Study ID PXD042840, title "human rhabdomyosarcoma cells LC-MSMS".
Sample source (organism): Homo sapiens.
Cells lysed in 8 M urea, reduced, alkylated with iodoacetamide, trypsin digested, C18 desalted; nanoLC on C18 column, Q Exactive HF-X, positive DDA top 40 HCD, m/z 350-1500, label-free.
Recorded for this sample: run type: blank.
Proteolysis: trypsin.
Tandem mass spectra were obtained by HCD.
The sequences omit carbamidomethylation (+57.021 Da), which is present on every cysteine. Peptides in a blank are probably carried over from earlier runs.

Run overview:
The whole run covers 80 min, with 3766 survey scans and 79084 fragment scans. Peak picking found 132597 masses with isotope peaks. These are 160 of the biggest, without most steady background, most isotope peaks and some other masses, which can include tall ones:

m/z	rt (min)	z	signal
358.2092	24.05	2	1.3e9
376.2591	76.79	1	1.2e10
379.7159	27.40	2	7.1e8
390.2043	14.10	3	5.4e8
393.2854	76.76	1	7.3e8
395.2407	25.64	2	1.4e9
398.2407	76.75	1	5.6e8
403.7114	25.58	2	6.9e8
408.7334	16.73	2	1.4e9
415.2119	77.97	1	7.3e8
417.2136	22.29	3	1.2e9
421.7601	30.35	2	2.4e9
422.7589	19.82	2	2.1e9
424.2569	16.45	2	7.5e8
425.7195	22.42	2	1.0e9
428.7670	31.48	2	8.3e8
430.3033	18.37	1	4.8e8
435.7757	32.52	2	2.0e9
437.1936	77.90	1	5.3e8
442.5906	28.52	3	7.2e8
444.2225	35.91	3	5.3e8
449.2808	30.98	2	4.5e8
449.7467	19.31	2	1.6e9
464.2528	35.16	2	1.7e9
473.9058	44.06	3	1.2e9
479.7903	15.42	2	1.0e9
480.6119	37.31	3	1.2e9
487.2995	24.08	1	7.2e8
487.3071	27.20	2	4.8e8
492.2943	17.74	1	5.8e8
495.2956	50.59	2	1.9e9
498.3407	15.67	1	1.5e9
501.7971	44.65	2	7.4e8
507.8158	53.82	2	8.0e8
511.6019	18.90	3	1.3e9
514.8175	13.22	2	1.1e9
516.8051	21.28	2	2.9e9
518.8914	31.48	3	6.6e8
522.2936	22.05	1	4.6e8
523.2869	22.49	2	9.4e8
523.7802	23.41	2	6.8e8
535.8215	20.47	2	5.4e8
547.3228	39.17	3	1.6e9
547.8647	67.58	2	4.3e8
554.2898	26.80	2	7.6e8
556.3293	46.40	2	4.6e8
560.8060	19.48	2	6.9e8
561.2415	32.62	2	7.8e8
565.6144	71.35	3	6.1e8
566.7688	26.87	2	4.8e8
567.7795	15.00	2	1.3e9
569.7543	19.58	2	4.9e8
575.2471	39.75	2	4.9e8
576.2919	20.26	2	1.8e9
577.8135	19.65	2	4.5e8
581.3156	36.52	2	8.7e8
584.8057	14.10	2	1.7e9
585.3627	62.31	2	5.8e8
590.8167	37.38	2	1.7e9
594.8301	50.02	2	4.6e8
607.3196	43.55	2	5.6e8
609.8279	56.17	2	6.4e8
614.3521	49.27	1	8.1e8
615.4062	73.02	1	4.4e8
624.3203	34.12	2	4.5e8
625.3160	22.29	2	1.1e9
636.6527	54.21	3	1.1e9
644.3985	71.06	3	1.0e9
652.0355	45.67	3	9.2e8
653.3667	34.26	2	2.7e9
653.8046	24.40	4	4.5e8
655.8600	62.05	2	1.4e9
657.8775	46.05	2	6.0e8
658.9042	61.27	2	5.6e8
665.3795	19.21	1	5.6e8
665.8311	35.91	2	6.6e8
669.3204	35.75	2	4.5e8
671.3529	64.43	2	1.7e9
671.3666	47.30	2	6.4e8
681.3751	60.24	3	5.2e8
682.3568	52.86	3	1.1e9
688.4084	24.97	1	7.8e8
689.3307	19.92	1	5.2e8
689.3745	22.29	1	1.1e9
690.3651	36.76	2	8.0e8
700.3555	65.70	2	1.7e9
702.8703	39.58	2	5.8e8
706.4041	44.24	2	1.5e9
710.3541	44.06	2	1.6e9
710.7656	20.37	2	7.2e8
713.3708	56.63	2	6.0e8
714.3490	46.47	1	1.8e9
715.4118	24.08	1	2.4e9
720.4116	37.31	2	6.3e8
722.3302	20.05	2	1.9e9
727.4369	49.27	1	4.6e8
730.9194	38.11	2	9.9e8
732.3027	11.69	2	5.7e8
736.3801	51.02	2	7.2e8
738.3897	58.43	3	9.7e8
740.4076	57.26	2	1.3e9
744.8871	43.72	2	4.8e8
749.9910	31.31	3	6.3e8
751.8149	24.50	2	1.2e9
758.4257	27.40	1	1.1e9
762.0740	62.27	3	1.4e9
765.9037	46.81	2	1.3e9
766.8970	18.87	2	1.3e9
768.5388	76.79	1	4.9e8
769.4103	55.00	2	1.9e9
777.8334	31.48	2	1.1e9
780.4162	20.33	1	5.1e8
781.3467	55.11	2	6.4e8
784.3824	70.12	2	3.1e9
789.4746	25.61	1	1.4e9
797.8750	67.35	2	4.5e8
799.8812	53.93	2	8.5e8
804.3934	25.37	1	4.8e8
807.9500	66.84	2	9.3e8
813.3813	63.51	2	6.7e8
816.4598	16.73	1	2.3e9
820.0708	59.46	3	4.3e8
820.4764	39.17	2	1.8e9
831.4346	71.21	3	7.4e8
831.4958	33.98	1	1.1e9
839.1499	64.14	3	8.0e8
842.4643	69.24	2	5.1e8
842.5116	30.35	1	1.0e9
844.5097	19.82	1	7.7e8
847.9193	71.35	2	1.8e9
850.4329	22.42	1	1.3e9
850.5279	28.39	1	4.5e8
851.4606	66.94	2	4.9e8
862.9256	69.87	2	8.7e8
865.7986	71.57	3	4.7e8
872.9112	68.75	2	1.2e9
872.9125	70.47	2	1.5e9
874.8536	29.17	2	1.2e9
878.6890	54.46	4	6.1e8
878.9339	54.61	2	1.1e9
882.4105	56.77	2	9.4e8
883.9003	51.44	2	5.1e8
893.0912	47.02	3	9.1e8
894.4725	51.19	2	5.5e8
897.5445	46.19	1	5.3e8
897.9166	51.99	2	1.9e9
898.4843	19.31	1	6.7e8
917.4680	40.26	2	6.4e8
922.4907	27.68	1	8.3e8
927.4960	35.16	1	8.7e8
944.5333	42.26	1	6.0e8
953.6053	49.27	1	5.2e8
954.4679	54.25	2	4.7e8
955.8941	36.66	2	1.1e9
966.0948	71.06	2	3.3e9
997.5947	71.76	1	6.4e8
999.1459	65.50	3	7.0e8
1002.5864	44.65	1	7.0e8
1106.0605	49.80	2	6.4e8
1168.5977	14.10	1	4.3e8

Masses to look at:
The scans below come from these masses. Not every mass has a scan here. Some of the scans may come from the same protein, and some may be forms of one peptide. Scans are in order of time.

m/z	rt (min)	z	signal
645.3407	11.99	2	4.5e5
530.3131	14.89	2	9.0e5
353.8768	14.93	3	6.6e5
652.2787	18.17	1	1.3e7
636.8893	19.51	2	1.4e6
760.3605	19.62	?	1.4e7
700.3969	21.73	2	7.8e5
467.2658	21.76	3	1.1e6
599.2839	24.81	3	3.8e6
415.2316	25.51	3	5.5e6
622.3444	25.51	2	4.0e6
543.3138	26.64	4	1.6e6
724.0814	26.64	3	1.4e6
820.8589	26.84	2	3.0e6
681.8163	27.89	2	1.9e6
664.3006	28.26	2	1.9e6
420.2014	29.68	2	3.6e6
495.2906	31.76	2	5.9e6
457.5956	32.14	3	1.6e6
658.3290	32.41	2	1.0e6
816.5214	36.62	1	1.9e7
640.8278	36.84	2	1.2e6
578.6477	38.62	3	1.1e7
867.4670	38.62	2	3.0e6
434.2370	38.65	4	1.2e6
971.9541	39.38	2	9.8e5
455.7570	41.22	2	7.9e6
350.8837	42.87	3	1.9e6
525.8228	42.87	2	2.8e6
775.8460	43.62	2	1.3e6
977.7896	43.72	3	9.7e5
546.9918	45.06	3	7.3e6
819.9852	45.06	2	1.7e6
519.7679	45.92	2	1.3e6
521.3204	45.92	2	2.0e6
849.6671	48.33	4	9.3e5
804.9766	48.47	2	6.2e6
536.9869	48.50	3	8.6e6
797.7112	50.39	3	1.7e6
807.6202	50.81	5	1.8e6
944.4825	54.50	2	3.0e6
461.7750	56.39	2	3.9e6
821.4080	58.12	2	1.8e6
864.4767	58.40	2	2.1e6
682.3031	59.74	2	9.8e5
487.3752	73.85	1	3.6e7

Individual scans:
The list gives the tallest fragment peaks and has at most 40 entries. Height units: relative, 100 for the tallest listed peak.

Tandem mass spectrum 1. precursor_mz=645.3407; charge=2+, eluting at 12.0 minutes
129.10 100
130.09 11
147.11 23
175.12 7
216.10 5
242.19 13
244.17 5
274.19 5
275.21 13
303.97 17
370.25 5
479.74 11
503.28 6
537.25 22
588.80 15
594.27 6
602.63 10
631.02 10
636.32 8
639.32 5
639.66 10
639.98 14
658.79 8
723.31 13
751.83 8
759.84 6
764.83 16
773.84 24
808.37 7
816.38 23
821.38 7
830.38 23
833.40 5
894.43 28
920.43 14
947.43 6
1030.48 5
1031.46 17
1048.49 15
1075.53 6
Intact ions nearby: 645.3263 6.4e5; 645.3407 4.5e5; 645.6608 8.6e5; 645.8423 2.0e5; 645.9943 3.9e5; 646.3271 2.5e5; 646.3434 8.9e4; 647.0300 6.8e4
Peak identities: 129.10 (y1-H2O+), 147.11 (y1+), 1031.46 (y9-NH3+), 1048.49 (y9+), 588.80 (y10++), 920.43 (y8+), 242.19 (b2+), 130.09 (y1-NH3+), 503.28 (y4+), 370.25 (b3+), 1030.48 (b9+), 833.40 (y7+)
Plausible peptides:
- IKQSSQDNELK 99%
From: Peptidyl-prolyl cis-trans isomerase G (PPIG, Q13427)

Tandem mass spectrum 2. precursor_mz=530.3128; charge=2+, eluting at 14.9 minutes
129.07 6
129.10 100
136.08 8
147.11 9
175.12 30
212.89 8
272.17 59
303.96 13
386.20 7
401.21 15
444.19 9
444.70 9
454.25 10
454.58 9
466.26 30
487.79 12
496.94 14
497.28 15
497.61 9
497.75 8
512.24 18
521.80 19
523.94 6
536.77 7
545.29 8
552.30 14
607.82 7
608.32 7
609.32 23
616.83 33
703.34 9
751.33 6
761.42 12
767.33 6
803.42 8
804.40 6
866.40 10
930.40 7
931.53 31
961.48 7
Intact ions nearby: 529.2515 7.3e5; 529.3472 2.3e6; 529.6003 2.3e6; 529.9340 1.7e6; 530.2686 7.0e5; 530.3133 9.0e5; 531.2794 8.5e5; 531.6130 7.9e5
Peak identities: 129.10 (y1-H2O+), 931.53 (y8+), 466.26 (y8++), 521.80 (precursor-NH3++), 761.42 (y6+), 147.11 (y1+)
Plausible peptides:
- KGIEESLRK 90%
From: Hydroxyacyl-coenzyme A dehydrogenase, mitochondrial (HADH, Q16836)

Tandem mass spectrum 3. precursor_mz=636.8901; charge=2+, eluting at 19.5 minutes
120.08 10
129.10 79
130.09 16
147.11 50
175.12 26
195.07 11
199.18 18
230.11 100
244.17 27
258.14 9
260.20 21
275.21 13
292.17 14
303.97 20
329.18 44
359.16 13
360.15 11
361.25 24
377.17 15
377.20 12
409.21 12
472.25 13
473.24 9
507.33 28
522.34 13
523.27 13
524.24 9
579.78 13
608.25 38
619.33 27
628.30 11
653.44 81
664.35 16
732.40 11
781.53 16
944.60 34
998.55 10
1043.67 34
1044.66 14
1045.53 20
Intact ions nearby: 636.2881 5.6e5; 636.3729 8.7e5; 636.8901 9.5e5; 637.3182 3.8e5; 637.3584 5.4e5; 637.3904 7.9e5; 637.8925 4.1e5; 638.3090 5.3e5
Peak identities: 230.11 (b2+), 653.44 (y6+), 129.10 (y1-H2O+), 147.11 (y1+), 329.18 (b3+), 1043.67 (y9+), 944.60 (y8+), 507.33 (internal-PPALK), 130.09 (y1-NH3+), 781.53 (y7+), 292.17 (internal-YK), 522.34 (y9++), 275.21 (y2+), 998.55 (b9+)
Plausible peptides:
- TQVYKPPALKK 99%
From: Zinc finger C2HC domain-containing protein 1A (ZC2HC1A, Q96GY0)

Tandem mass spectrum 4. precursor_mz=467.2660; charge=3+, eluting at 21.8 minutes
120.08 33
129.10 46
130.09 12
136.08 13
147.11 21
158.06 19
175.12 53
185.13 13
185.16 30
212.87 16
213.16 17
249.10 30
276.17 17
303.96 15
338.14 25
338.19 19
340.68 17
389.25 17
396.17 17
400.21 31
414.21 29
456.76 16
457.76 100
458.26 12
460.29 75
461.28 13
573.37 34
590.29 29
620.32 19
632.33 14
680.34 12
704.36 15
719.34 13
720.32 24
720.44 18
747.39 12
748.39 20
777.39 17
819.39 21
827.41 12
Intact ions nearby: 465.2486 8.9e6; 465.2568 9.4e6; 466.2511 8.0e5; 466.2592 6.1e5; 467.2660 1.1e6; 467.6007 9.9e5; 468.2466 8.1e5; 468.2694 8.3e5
Peak identities: 460.29 (y4+), 175.12 (y1+), 573.37 (y5+), 120.08 (imm F), 414.21 (b6++), 720.44 (y6+), 340.68 (b5++), 389.25 (y3+), 827.41 (b6+)
Plausible peptides:
- RKHEEFIATIR 98%
From: Zinc finger C2HC domain-containing protein 1A (ZC2HC1A, Q96GY0)

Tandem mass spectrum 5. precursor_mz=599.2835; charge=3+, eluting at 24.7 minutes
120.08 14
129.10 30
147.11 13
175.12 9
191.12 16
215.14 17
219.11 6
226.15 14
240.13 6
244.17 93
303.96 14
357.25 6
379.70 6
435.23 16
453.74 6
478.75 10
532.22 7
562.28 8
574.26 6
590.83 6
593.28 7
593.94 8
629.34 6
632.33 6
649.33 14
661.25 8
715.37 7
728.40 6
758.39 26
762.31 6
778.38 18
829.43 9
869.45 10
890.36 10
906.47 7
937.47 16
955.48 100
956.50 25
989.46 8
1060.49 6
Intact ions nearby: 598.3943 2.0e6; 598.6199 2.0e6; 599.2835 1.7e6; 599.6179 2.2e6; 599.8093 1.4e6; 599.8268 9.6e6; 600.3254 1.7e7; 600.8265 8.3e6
Peak identities: 778.38 (y6+), 649.33 (y5+), 890.36 (b7+), 175.12 (y1+), 532.22 (b4+), 593.28 (precursor-H2O+++), 906.47 (y7+), 762.31 (b6+), 574.26 (b9++), 453.74 (y7++)
Plausible peptides:
- RMEDETQKELETMR 99%
From: Phosphatidylinositol transfer protein beta isoform (PITPNB, P48739)

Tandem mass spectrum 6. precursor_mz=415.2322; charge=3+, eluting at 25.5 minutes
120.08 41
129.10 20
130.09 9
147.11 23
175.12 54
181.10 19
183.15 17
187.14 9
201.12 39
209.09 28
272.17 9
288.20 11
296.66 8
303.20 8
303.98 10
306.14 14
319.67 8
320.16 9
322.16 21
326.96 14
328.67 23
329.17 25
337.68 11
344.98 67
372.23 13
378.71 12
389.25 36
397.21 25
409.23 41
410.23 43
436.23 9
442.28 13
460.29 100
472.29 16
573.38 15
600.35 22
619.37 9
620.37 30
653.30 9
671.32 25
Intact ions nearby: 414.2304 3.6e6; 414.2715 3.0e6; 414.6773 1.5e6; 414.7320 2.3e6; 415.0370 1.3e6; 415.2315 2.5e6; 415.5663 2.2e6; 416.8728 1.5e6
Compared with scan 4, the neutral mass is about 156.10 Da lighter. Recurring here: that scan's y1+, y3+ and y4+. Shifted by that mass: scan 4's b6+ to 671.32 (b5+ here).
Peak identities: 460.29 (y4+), 175.12 (y1+), 409.23 (precursor-H2O+++), 120.08 (imm F), 389.25 (y3+), 671.32 (b5+), 442.28 (y4-H2O+), 288.20 (y2+), 653.30 (b5-H2O+)
Plausible peptides:
- KHEEFIATIR 99%
From: Zinc finger C2HC domain-containing protein 1A (ZC2HC1A, Q96GY0)

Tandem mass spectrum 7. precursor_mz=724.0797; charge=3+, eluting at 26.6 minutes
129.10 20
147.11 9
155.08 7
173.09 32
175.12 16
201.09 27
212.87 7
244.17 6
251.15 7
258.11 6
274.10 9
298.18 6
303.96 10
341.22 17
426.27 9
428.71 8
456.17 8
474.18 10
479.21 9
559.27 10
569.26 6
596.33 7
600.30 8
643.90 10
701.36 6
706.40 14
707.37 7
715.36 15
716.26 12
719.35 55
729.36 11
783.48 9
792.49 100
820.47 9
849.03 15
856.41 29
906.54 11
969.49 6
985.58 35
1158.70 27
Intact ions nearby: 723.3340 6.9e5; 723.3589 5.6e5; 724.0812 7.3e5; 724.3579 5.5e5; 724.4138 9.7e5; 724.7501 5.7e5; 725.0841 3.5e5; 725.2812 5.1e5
Peak identities: 792.49 (y14++), 985.58 (y18++), 173.09 (a2+), 201.09 (b2+), 1158.70 (y10+), 129.10 (y1-H2O+), 341.22 (y3+), 849.03 (y15++), 906.54 (y16++), 474.18 (b5+), 643.90 (y11++), 426.27 (internal-PTVK), 820.47 (y7+), 274.10 (internal-GTD), 147.11 (y1+), 783.48 (y14-H2O++), 456.17 (b5-H2O+), 298.18 (internal-PTV), 569.26 (b6-H2O+), 258.11 (b3+), 244.17 (y2+)
Plausible peptides:
- AEGTDIPTVKPLKPRPEPPK 99%
From: Zinc finger C2HC domain-containing protein 1A (ZC2HC1A, Q96GY0)

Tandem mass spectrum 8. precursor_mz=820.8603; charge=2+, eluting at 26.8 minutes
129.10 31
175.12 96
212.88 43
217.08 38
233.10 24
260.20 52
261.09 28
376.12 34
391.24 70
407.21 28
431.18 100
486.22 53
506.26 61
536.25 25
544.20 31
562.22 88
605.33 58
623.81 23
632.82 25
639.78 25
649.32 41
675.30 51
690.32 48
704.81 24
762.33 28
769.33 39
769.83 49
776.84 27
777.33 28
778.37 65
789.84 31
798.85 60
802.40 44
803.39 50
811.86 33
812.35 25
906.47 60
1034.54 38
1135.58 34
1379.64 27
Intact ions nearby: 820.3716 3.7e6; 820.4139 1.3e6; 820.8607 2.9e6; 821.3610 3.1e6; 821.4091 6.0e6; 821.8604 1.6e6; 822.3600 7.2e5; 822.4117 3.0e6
Peak identities: 175.12 (y1+), 778.37 (y6+), 906.47 (y7+), 690.32 (y11++), 649.32 (y5+), 1034.54 (y8+), 376.12 (b3+), 1135.58 (y9+), 811.86 (precursor-NH3++), 261.09 (b2+), 407.21 (y3+), 1379.64 (y11+), 632.82 (y10++), 536.25 (y4+), 233.10 (a2+), 623.81 (y10-H2O++)
Plausible peptides:
- MEDETQKELETMR picked at isotope +1 90%
From: Phosphatidylinositol transfer protein beta isoform (PITPNB, P48739)

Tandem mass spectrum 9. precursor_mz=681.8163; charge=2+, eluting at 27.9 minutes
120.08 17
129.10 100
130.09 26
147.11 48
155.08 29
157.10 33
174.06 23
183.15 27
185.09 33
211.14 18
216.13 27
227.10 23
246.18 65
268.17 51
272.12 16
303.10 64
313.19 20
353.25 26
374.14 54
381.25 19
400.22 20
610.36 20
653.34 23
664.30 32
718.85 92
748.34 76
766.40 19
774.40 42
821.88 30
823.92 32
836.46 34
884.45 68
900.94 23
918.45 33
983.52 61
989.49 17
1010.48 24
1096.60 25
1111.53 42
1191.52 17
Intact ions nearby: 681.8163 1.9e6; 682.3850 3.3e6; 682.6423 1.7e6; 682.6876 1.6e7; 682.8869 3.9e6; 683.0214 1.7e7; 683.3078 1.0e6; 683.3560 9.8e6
Peak identities: 129.10 (y1-H2O+), 303.10 (b2+), 374.14 (b3+), 147.11 (y1+), 774.40 (y8+), 918.45 (y10+), 130.09 (y1-NH3+), 174.06 (b1+), 989.49 (y11+)
Plausible peptides:
- (ac)-MEAAGSPAATETGK 90%
From: Partner of Y14 and mago (PYM1, Q9BRP8)
Further peaks fit a co-eluting peptide: SPSKPLPEVTDEYKNDVK, charge 3, m/z 682.69; its peaks: 185.09 (b2+), 246.18 (y2+), 272.12 (b3+), 400.22 (b4+), 610.36 (b6+), 766.40 (y6+), 1010.48 (y8+), 1111.53 (y9+)

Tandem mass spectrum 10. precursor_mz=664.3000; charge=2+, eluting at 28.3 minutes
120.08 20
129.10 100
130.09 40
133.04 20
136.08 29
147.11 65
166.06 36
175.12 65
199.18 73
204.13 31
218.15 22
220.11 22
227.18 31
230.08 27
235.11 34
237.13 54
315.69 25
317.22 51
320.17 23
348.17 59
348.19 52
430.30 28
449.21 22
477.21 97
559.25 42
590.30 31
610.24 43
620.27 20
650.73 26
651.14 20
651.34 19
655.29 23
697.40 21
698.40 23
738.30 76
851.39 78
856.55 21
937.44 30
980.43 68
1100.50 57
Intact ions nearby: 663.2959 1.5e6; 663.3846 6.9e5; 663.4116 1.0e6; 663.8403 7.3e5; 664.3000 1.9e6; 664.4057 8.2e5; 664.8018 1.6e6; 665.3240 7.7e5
Peak identities: 477.21 (b4+), 851.39 (y7+), 738.30 (y6+), 980.43 (y8+), 175.12 (y1+), 348.17 (b3+), 610.24 (y5+), 559.25 (y9++), 590.30 (b5+), 320.17 (a3+), 655.29 (precursor-H2O++), 449.21 (a4+), 133.04 (imm C(cam))
Plausible peptides:
- (pyro)-QVHEIQSCMGR 99%
From: Golgi SNAP receptor complex member 2 (GOSR2, O14653)

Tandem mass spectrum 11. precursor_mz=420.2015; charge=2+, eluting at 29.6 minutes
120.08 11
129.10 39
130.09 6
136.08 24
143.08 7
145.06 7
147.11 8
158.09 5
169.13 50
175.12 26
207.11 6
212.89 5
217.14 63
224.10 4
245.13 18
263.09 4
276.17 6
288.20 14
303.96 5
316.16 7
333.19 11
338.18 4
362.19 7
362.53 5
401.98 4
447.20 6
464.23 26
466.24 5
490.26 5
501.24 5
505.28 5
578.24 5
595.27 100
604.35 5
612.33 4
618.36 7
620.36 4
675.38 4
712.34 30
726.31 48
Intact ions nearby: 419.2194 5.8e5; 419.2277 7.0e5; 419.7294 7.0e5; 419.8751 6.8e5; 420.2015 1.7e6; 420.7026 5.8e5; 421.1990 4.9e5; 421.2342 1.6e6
Peak identities: 595.27 (y5+), 217.14 (a2+), 726.31 (y6+), 464.23 (y4+), 175.12 (y1+), 245.13 (b2+), 333.19 (y3+), 316.16 (y3-NH3+), 447.20 (y4-NH3+), 158.09 (y1-NH3+), 578.24 (y5-NH3+), 224.10 (y4-NH3++), 263.09 (internal-MM)
Plausible peptides:
- IMMMGTR 99%
From: Ubiquitin-like domain-containing CTD phosphatase 1 (UBLCP1, Q8WVY7)

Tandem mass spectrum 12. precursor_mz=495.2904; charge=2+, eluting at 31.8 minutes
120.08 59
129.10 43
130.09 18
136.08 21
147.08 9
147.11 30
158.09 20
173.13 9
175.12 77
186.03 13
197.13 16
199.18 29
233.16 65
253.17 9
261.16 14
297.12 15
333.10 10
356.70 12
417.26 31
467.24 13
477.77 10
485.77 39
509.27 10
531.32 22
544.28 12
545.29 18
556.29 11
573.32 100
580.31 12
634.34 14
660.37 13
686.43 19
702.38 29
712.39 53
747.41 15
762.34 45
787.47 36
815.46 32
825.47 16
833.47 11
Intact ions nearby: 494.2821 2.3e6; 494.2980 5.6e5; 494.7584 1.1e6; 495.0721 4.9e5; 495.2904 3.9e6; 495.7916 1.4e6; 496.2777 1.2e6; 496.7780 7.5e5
Peak identities: 573.32 (y5+), 175.12 (y1+), 233.16 (a2+), 120.08 (imm F), 712.39 (y6-NH3+), 787.47 (a7+), 815.46 (b7+), 417.26 (b3+), 702.38 (b6+), 158.09 (y1-NH3+), 825.47 (y7-NH3+), 261.16 (b2+), 356.70 (y6-NH3++), 556.29 (y5-NH3+)
Plausible peptides:
- FIRPMGLR 99%
From: Ribosome biogenesis protein NSA2 homolog (NSA2, O95478)

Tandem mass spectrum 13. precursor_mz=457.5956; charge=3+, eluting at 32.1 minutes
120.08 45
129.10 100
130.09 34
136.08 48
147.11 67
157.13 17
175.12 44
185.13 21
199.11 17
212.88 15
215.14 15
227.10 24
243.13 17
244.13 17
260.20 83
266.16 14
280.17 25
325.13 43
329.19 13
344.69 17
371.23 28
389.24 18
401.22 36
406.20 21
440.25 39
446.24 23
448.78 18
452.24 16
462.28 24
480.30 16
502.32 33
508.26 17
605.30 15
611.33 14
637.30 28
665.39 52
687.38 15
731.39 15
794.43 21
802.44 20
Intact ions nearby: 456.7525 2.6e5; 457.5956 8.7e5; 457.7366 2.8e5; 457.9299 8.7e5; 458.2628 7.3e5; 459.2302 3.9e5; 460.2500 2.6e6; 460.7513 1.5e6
Peak identities: 129.10 (y1-H2O+), 260.20 (y2+), 147.11 (y1+), 665.39 (y5+), 136.08 (imm Y), 130.09 (y1-NH3+), 502.32 (y4+), 371.23 (y3-H2O+), 280.17 (b5-H2O++), 227.10 (internal-PE), 462.28 (b4-H2O+), 446.24 (y7++), 794.43 (y6+), 406.20 (internal-EYL), 389.24 (y3+), 243.13 (internal-LE), 199.11 (internal-TP), 344.69 (b6-H2O++), 480.30 (b4+), 215.14 (internal-LT), 266.16 (b2+)
Plausible peptides:
- HKLTPEYLELK 99%
From: Erlin-1 (ERLIN1, O75477)

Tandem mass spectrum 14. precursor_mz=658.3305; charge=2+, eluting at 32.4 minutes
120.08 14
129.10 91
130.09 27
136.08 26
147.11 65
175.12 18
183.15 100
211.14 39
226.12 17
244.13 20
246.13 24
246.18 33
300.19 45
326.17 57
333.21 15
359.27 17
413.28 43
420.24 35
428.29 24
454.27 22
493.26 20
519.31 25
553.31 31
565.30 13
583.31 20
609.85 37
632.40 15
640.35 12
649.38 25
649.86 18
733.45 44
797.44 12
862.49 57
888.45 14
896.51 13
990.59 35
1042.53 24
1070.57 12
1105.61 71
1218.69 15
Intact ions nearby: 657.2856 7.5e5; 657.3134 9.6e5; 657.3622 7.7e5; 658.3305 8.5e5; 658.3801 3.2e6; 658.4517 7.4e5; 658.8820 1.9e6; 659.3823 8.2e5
Peak identities: 136.08 (imm Y), 246.13 (a2+), 1042.53 (y10+), 493.26 (y9++), 175.12 (y1+), 888.45 (y8+)
Plausible peptides:
- CLGPPTTPGPYR 80%
- anything else 20%
From: DNA-3-methyladenine glycosylase (MPG, P29372), if the peptide is right

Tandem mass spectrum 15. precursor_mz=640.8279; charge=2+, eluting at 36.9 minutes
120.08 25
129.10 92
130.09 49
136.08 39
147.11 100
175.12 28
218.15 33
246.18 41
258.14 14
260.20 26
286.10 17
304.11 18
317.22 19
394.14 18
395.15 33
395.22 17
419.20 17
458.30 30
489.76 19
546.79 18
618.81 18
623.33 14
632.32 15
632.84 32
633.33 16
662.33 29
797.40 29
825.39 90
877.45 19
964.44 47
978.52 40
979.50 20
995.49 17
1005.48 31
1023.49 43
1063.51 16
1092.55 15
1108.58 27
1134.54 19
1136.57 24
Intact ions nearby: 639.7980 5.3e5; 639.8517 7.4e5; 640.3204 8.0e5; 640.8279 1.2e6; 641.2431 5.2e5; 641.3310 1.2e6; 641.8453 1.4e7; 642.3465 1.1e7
Peak identities: 147.11 (y1+), 129.10 (y1-H2O+), 130.09 (y1-NH3+), 964.44 (b10+), 978.52 (y10+), 218.15 (y2+), 489.76 (y10++), 317.22 (y3+), 1134.54 (b12+), 546.79 (y11++), 286.10 (b3-NH3+), 1063.51 (b11+), 632.32 (precursor-NH3++), 258.14 (internal-GIS)
Plausible peptides:
- STNPGISIGDVAK + a sodium ion in place of a proton (+21.982 Da) (site open) 40%
- anything else 60%
From: High mobility group protein B3 (HMGB3, O15347), if the peptide is right

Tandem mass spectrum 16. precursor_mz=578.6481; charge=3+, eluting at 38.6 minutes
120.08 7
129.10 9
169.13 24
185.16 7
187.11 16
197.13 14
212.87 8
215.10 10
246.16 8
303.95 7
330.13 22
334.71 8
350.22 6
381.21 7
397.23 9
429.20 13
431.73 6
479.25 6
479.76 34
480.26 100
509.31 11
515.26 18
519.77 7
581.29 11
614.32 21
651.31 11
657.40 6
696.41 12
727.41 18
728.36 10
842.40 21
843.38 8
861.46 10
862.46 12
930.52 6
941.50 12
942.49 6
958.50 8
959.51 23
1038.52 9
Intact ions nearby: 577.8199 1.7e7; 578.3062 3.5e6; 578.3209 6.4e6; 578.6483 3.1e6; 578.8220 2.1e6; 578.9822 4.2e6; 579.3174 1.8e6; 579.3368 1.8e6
Peak identities: 842.40 (y7+), 696.41 (b6+), 581.29 (y5+), 728.36 (y6+), 129.10 (b2++), 397.23 (b7++), 1038.52 (y9+), 381.21 (y3+), 120.08 (imm F), 519.77 (y9++)
Plausible peptides:
- KKNPEVPVNFAEFSK 99%
From: High mobility group protein B3 (HMGB3, O15347)

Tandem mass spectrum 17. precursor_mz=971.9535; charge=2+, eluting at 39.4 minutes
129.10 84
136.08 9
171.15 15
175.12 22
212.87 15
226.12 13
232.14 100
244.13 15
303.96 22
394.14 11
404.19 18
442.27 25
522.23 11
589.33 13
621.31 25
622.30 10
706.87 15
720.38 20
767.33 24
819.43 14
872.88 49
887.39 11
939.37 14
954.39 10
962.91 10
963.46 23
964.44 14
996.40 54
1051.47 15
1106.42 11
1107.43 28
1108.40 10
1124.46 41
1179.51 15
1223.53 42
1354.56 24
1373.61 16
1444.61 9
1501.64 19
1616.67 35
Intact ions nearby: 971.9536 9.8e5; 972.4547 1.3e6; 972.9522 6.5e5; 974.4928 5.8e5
Peak identities: 232.14 (y2+), 996.40 (y10+), 872.88 (y16++), 1223.53 (y12+), 1124.46 (y11+), 1616.67 (y15+), 1107.43 (y11-NH3+), 442.27 (b4+), 767.33 (y7+), 1354.56 (y13+), 175.12 (y1+), 720.38 (b6+), 1501.64 (y14+), 404.19 (y4+), 171.15 (a2+), 939.37 (y9+)
Plausible peptides:
- VVKDFMVQGGDFSEGN(deam)GR 99%
From: Peptidyl-prolyl cis-trans isomerase G (PPIG, Q13427)

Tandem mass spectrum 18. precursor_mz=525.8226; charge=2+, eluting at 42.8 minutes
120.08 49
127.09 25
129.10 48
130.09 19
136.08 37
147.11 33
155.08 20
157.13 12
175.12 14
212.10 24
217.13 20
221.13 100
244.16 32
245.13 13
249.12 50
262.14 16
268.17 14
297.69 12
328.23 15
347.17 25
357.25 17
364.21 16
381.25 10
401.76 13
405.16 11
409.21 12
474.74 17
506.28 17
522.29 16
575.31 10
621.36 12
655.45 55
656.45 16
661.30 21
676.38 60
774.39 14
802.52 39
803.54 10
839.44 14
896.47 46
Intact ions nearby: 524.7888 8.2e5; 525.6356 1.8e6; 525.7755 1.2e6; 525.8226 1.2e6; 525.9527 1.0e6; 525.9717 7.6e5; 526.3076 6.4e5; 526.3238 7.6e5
Peak identities: 221.13 (a2+), 655.45 (y6+), 249.12 (b2+), 120.08 (imm F), 129.10 (y1-H2O+), 802.52 (y7+), 147.11 (y1+), 130.09 (y1-NH3+), 328.23 (y6++), 268.17 (internal-PVA), 401.76 (y7++), 381.25 (internal-PVAL)
Plausible peptides:
- TFFPVALKK 90%
From: Zinc finger C2HC domain-containing protein 1A (ZC2HC1A, Q96GY0)
Further peaks fit a co-eluting peptide: GPGYGIMSIR, charge 2, m/z 525.78; its peaks: 155.08 (b2+), 175.12 (y1+), 212.10 (b3+), 506.28 (y4+), 676.38 (y6+), 839.44 (y7+), 896.47 (y8+)

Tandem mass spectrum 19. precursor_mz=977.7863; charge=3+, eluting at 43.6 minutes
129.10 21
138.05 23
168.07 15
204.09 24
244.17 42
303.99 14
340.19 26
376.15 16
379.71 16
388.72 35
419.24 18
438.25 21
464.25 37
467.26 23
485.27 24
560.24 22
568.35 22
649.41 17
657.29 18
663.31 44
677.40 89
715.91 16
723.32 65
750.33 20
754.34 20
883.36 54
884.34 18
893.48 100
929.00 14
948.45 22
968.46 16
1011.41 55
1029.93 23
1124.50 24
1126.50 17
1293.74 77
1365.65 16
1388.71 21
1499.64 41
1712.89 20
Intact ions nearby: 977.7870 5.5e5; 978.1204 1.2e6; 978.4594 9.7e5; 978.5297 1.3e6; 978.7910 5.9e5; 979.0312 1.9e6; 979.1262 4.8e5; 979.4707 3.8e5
Peak identities: 723.32 (y5+), 1011.41 (y7+), 883.36 (y6+), 1499.64 (y11+), 388.72 (b8++), 340.19 (b7++), 1124.50 (y8+), 485.27 (b5+), 467.26 (b5-H2O+), 1029.93 (y16++), 560.24 (internal-PPSYD), 750.33 (y11++), 657.29 (internal-PPPSYD), 376.15 (internal-YDP), 379.71 (b8-H2O++)
Plausible peptides:
- EGGKLPPPPPPSYDPDYIQCPYCQR 90%
From: Zinc finger C2HC domain-containing protein 1A (ZC2HC1A, Q96GY0)

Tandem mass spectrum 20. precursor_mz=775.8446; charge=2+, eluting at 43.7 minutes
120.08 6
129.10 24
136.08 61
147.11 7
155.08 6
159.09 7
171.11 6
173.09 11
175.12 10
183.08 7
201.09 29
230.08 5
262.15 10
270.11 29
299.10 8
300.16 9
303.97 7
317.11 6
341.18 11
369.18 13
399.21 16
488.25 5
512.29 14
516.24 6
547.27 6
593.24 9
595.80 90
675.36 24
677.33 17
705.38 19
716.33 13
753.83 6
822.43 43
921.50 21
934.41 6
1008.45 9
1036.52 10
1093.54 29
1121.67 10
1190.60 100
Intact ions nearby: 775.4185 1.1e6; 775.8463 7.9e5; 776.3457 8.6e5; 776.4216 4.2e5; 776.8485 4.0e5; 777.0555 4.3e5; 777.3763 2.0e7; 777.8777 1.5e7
Peak identities: 129.10 (y1-H2O+), 300.16 (b3+), 593.24 (y5+), 147.11 (y1+), 159.09 (imm W), 934.41 (y8+), 171.11 (b2+)
Plausible peptides:
- LGEMWNNLN(deam)DSEK 60%
- anything else 40%
From: High mobility group protein B3 (HMGB3, O15347), if the peptide is right

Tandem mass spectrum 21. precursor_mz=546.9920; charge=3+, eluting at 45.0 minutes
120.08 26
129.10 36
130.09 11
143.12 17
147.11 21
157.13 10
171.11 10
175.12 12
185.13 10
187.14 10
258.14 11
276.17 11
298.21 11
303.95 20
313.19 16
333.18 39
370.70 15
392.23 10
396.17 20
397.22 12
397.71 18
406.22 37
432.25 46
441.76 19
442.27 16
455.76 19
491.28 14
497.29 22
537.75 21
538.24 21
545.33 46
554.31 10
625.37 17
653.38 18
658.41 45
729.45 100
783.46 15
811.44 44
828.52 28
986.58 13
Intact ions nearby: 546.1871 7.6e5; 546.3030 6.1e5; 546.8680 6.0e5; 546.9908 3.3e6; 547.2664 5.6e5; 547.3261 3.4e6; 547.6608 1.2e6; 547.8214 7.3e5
Peak identities: 729.45 (y7+), 545.33 (y5+), 432.25 (y4+), 658.41 (y6+), 811.44 (b8+), 333.18 (y3+), 406.22 (b8++), 129.10 (y1-H2O+), 828.52 (y8+), 497.29 (b4+), 147.11 (y1+), 455.76 (b9++), 653.38 (b6+), 397.71 (b8-NH3++), 625.37 (a6+), 143.12 (internal-AV-CO), 370.70 (b7++), 491.28 (b10++), 986.58 (y10+), 397.22 (b8-H2O++), 298.21 (internal-ALL), 258.14 (y2-H2O+), 130.09 (y1-NH3+), 554.31 (b5+), 157.13 (internal-AL-CO), 171.11 (internal-AV), 185.13 (internal-AL)
Plausible peptides:
- KRPN(deam)GVSAVALLVGEK 98%
From: Splicing factor C9orf78 (C9orf78, Q9NZ63)

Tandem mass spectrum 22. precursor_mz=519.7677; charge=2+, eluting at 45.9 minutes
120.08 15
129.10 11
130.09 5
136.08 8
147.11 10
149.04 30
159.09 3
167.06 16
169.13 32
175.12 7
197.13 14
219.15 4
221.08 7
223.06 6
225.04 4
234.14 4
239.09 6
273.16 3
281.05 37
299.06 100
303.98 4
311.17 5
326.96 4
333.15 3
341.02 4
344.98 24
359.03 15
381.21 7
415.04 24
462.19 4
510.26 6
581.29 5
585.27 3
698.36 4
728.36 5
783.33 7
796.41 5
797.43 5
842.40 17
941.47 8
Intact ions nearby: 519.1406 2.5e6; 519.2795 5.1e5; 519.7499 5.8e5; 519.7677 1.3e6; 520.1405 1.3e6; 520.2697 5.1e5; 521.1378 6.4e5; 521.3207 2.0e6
Against scan 16, this peptide measures about 695.40 Da lighter. The peaks in common include scan 16's y3+, y5+, y6+ and y7+.
Peak identities: 169.13 (a2+), 842.40 (y7+), 120.08 (imm F), 197.13 (b2+), 129.10 (y1-H2O+), 147.11 (y1+), 941.47 (y8+), 381.21 (y3+), 510.26 (y4+), 311.17 (b3+), 728.36 (y6+), 581.29 (y5+), 130.09 (y1-NH3+), 234.14 (y2+), 462.19 (internal-NFAE), 333.15 (internal-NFA)
Plausible peptides:
- PVNFAEFSK 99%
From: High mobility group protein B3 (HMGB3, O15347)

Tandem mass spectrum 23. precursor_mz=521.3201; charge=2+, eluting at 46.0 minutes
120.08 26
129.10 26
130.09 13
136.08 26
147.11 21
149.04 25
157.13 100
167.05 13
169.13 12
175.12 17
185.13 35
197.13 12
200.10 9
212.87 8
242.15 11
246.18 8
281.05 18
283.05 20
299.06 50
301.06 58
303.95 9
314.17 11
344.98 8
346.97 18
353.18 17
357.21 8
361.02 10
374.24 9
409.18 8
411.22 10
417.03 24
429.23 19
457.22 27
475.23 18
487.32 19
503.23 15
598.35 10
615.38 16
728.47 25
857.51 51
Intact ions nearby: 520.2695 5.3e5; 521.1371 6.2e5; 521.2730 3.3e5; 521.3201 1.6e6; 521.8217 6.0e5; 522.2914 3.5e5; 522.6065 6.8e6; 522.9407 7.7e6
Peak identities: 157.13 (a2+), 857.51 (y7+), 185.13 (b2+), 129.10 (y1-H2O+), 728.47 (y6+), 147.11 (y1+), 487.32 (y4+), 615.38 (y5+), 130.09 (y1-NH3+), 314.17 (b3+), 598.35 (y5-NH3+), 374.24 (y3+), 246.18 (y2+), 357.21 (y3-NH3+)
Plausible peptides:
- AIELQLQVK 99%
From: RNA polymerase II-associated protein 3 (RPAP3, Q9H6T3)

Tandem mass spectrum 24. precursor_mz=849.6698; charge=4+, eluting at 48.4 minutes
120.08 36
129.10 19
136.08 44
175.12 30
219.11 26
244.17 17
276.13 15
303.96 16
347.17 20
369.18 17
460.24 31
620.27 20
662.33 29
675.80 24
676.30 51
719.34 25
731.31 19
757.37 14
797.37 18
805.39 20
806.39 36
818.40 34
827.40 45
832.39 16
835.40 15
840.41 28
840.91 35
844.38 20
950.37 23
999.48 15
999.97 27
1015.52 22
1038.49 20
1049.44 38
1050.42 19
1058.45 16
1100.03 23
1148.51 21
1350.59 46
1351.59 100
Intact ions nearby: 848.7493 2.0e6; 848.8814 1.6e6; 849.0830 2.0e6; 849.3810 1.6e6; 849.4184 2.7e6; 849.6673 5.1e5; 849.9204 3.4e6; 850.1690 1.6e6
Peak identities: 136.08 (imm Y), 840.91 (y15++ iso1), 818.40 (y7+), 460.24 (y4+), 840.41 (y15++), 719.34 (y6+), 1038.49 (y9+), 620.27 (y5+), 129.10 (y1-H2O+)
Plausible peptides:
- KEPLYVGVDDDKANATVDGLEQGYVVCPSEK 60%
- anything else 40%
From: ATP-dependent RNA helicase DDX18 (DDX18, Q9NVP1), if the peptide is right

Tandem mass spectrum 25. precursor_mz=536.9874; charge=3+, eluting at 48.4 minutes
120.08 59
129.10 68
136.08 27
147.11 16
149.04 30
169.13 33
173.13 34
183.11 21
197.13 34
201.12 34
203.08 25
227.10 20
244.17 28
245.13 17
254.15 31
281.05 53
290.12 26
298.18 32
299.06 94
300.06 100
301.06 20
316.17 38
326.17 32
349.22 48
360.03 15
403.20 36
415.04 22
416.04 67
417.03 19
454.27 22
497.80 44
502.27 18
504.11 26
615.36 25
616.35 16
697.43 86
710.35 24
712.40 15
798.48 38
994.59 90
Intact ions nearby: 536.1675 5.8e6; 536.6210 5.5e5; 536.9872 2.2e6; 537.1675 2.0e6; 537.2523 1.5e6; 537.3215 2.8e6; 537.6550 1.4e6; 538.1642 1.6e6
Peak identities: 994.59 (y9+), 697.43 (y6+), 129.10 (y1-H2O+), 349.22 (y6++), 497.80 (y9++), 316.17 (internal-AML), 403.20 (b4+), 173.13 (a2+), 201.12 (b2+), 298.18 (internal-PVT), 326.17 (internal-PEV), 254.15 (b3-H2O+), 244.17 (y2+), 290.12 (internal-SAM), 615.36 (b6+), 454.27 (internal-PEVK), 183.11 (b2-H2O+), 147.11 (y1+), 712.40 (b7+)
Plausible peptides:
- LSAMLVPVTPEVKPK 99%
From: High mobility group nucleosome-binding domain-containing protein 5 (HMGN5, P82970)

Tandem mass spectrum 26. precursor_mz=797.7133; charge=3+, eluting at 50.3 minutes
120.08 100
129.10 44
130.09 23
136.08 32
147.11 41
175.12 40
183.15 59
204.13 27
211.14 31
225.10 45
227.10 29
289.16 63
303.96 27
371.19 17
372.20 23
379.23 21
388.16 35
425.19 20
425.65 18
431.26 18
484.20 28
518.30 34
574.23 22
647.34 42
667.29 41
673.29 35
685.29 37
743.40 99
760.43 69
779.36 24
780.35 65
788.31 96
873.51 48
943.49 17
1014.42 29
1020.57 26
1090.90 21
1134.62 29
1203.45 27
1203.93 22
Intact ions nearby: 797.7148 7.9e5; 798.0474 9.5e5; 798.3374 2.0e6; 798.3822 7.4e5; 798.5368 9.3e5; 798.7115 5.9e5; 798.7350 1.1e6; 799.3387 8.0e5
Peak identities: 120.08 (imm F), 743.40 (y7-NH3+), 788.31 (b7+), 760.43 (y7+), 873.51 (y8+), 225.10 (b2+), 129.10 (y1-H2O+), 647.34 (y6+), 147.11 (y1+), 388.16 (b3+), 673.29 (b6+), 518.30 (y5+), 136.08 (imm Y), 1134.62 (y10+), 1014.42 (b9+), 227.10 (internal-PE), 204.13 (y2+), 1020.57 (y9+), 130.09 (y1-NH3+), 372.20 (y7-NH3++), 574.23 (b5+), 431.26 (y4+)
Plausible peptides:
- SHYADVDPEN(deam)QNFLLESNLGK 50%
- SHYADVDPENQNFLLESNLGK picked at isotope +1 40%
The 1 Da shift has two readings: isotope or deamidation.
From: Sodium-coupled neutral amino acid symporter 2 (SLC38A2, Q96QD8)

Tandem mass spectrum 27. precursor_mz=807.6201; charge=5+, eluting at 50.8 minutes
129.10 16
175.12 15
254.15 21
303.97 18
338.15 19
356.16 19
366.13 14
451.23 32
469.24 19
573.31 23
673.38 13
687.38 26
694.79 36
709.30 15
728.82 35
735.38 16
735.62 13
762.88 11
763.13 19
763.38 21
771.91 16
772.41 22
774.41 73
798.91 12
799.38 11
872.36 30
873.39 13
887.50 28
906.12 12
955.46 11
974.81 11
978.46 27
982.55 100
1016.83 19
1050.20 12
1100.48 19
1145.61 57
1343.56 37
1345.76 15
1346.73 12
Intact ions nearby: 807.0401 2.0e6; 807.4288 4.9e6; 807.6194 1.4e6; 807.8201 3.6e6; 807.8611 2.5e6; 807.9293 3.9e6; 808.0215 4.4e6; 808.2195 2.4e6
Peak identities: 774.41 (y7+), 887.50 (y8+), 687.38 (y6+), 1016.83 (b28+++), 175.12 (y1+), 906.12 (b25+++)
Plausible peptides:
- GKDTN(deam)GSQFFITTKPTPHLDGHHVVFGQVISGQEVVR 55%
- anything else 45%
From: Peptidyl-prolyl cis-trans isomerase G (PPIG, Q13427), if the peptide is right

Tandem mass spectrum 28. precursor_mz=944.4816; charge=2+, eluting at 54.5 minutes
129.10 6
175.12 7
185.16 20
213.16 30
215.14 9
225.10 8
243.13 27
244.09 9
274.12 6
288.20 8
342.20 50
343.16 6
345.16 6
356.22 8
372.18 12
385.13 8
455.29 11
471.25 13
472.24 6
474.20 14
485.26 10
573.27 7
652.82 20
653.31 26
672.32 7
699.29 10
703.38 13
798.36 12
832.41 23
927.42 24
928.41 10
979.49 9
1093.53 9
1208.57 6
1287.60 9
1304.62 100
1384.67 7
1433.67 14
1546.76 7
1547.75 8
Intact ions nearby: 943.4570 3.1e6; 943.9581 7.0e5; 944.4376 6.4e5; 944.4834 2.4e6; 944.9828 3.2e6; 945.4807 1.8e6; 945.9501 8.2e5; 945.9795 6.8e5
Peak identities: 1304.62 (y11+), 342.20 (b3+), 213.16 (b2+), 243.13 (internal-LE), 653.31 (y11++ iso1), 652.82 (y11++), 185.16 (a2+), 1433.67 (y12+), 703.38 (y6+), 372.18 (internal-ELE), 455.29 (b4+), 485.26 (internal-LELE), 244.09 (internal-NE), 1093.53 (y9+), 1287.60 (y11-NH3+), 979.49 (y8+), 215.14 (internal-LE-CO), 356.22 (internal-LEL), 288.20 (y2+), 1547.75 (y13+ iso1), 175.12 (y1+), 1546.76 (y13+)
Plausible peptides:
- VLELEPNNFEATNELR 99%
From: RNA polymerase II-associated protein 3 (RPAP3, Q9H6T3)

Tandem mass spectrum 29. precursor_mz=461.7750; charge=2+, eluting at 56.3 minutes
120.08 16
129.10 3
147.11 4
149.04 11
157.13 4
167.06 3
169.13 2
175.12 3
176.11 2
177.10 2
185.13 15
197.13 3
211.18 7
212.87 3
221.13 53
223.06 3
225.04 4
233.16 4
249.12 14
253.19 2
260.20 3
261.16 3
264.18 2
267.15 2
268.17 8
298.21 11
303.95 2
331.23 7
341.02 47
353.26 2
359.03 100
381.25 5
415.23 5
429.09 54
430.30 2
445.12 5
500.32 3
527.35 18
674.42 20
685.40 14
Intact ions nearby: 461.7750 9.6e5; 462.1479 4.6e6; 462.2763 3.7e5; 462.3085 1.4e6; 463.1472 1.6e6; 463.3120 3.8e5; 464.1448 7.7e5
Compared with scan 18, this peptide measures about 128.10 Da lighter. Shared peaks include that scan's b2+ and y1+. Shifted by that mass, divided by the ion's charge: that scan's y6+ to 527.35 (y5+ here), y6++ to 264.18 (y5++ here), y7+ to 674.42 (y6+ here).
Peak identities: 221.13 (a2+), 674.42 (y6+), 527.35 (y5+), 120.08 (imm F), 249.12 (b2+), 268.17 (internal-PVA), 331.23 (y3+), 381.25 (internal-PVAL), 415.23 (internal-FPVA), 147.11 (y1+), 129.10 (y1-H2O+), 260.20 (y2+), 264.18 (y5++), 430.30 (y4+)
Plausible peptides:
- TFFPVALK 99%
From: Zinc finger C2HC domain-containing protein 1A (ZC2HC1A, Q96GY0)

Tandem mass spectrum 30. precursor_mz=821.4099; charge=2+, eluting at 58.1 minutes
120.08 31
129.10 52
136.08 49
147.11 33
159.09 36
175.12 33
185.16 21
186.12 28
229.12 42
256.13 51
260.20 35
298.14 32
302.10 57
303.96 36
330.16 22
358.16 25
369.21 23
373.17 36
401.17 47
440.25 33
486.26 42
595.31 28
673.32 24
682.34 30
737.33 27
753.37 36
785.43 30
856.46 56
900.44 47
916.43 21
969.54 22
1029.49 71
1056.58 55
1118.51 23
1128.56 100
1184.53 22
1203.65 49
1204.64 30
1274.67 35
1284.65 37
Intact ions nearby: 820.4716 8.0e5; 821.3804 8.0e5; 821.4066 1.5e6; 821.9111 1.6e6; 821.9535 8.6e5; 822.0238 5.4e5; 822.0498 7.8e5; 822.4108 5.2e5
Peak identities: 1128.56 (y10+), 1029.49 (y9+), 302.10 (internal-N(deam)EG), 129.10 (y1-H2O+), 136.08 (imm Y), 900.44 (y8+), 401.17 (internal-N(deam)EGV), 229.12 (b2+), 1284.65 (y12+), 753.37 (y7+), 260.20 (y2+), 147.11 (y1+), 120.08 (imm F), 682.34 (y6+), 595.31 (y5+), 358.16 (b3+), 330.16 (a3+)
Plausible peptides:
- LN(deam)EGVVEFASYGDLK 98%
From: Serine/arginine-rich splicing factor 5 (SRSF5, Q13243)

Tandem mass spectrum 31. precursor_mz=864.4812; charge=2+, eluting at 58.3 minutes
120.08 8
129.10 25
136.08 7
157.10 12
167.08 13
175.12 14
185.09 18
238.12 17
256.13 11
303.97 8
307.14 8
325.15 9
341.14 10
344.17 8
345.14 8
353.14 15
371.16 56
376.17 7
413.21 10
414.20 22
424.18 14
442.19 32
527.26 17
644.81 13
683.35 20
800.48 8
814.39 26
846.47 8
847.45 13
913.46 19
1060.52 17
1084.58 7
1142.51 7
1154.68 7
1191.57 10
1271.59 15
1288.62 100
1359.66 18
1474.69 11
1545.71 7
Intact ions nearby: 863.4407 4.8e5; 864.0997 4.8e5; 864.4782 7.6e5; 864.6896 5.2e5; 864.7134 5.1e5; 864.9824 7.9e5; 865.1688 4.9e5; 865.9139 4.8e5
Peak identities: 129.10 (y1-H2O+), 1154.68 (y10+)
Plausible peptides:
- TKTENPLILIDEVDK 60%
- anything else 40%
From: Lon protease homolog, mitochondrial (LONP1, P36776), if the peptide is right

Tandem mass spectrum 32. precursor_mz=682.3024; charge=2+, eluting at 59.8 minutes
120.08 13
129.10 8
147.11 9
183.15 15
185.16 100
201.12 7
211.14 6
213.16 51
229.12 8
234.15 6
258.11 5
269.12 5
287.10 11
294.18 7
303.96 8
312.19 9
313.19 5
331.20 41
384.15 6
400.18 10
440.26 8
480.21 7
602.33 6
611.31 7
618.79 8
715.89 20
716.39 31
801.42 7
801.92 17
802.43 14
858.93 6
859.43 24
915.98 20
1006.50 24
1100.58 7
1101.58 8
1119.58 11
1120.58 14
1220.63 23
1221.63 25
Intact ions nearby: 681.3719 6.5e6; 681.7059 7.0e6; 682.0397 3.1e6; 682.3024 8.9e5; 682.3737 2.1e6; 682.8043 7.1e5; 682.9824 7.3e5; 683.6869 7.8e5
Peak identities: 120.08 (imm F), 269.12 (a3+)
Plausible peptides:
- (pyro)-QNAEELQDFMR 60%
- anything else 40%
From: RNA polymerase II-associated protein 3 (RPAP3, Q9H6T3), if the peptide is right

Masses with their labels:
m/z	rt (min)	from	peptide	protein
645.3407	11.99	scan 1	IKQSSQDNELK	PPIG
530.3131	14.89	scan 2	KGIEESLRK	HADH
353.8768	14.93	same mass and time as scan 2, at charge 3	KGIEESLRK	HADH
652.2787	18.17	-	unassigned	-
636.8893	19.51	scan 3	TQVYKPPALKK	ZC2HC1A
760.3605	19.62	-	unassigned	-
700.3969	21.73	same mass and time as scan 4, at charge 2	RKHEEFIATIR	ZC2HC1A
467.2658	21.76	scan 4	RKHEEFIATIR	ZC2HC1A
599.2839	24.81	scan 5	RMEDETQKELETMR	PITPNB
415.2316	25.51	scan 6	KHEEFIATIR	ZC2HC1A
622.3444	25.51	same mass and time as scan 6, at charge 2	KHEEFIATIR	ZC2HC1A
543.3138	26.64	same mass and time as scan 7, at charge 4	AEGTDIPTVKPLKPRPEPPK	ZC2HC1A
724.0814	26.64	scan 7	AEGTDIPTVKPLKPRPEPPK	ZC2HC1A
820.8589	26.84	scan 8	MEDETQKELETMR picked at isotope +1	PITPNB
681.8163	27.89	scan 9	(ac)-MEAAGSPAATETGK	PYM1
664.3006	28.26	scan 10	(pyro)-QVHEIQSCMGR	GOSR2
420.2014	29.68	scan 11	IMMMGTR	UBLCP1
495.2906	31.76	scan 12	FIRPMGLR	NSA2
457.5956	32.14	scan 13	HKLTPEYLELK	ERLIN1
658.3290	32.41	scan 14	CLGPPTTPGPYR (uncertain)	MPG, if the peptide is right
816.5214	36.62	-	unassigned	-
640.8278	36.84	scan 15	STNPGISIGDVAK + a sodium ion in place of a proton (+21.982 Da) (site open) (only a guess)	HMGB3, if the peptide is right
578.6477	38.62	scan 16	KKNPEVPVNFAEFSK	HMGB3
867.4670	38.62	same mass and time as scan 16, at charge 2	KKNPEVPVNFAEFSK	HMGB3
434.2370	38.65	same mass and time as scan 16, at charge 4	KKNPEVPVNFAEFSK	HMGB3
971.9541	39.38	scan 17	VVKDFMVQGGDFSEGN(deam)GR	PPIG
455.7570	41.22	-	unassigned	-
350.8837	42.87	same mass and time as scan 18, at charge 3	TFFPVALKK	ZC2HC1A
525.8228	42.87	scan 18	TFFPVALKK	ZC2HC1A
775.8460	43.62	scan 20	LGEMWNNLN(deam)DSEK (uncertain)	HMGB3, if the peptide is right
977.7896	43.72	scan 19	EGGKLPPPPPPSYDPDYIQCPYCQR	ZC2HC1A
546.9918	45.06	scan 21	KRPN(deam)GVSAVALLVGEK	C9orf78
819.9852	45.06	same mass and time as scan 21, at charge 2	KRPN(deam)GVSAVALLVGEK	C9orf78
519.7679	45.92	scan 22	PVNFAEFSK	HMGB3
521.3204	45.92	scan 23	AIELQLQVK	RPAP3
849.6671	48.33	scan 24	KEPLYVGVDDDKANATVDGLEQGYVVCPSEK (uncertain)	DDX18, if the peptide is right
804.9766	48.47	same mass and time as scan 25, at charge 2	LSAMLVPVTPEVKPK	HMGN5
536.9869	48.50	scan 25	LSAMLVPVTPEVKPK	HMGN5
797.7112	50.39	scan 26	SHYADVDPEN(deam)QNFLLESNLGK (uncertain)	SLC38A2
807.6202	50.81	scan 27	GKDTN(deam)GSQFFITTKPTPHLDGHHVVFGQVISGQEVVR (uncertain)	PPIG, if the peptide is right
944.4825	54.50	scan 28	VLELEPNNFEATNELR	RPAP3
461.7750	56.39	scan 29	TFFPVALK	ZC2HC1A
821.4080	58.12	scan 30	LN(deam)EGVVEFASYGDLK	SRSF5
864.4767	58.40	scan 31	TKTENPLILIDEVDK (uncertain)	LONP1, if the peptide is right
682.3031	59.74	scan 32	(pyro)-QNAEELQDFMR (uncertain)	RPAP3, if the peptide is right
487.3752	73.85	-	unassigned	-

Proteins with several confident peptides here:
- Scans 1 and 17: 2 peptides of Peptidyl-prolyl cis-trans isomerase G (PPIG, Q13427). These scans cover residues 68-85 and 692-702 of its 754 residues. Scan 27 may belong here too.
- Scans 3, 4, 6, 7, 18, 19 and 29: 7 peptides of Zinc finger C2HC domain-containing protein 1A (ZC2HC1A, Q96GY0). These scans cover residues 25-33, 56-75, 82-92, 103-127 and 166-176 of its 325 residues.
- Scans 5 and 8: 2 peptides of Phosphatidylinositol transfer protein beta isoform (PITPNB, P48739). These scans cover residues 245-258 of its 271 residues.
- Scans 16 and 22: 2 peptides of High mobility group protein B3 (HMGB3, O15347). These scans cover residues 29-43 of its 200 residues. Scans 15 and 20 may belong here too.
- Scans 23 and 28: 2 peptides of RNA polymerase II-associated protein 3 (RPAP3, Q9H6T3). These scans cover residues 7-15 and 227-242 of its 665 residues. Scan 32 may belong here too.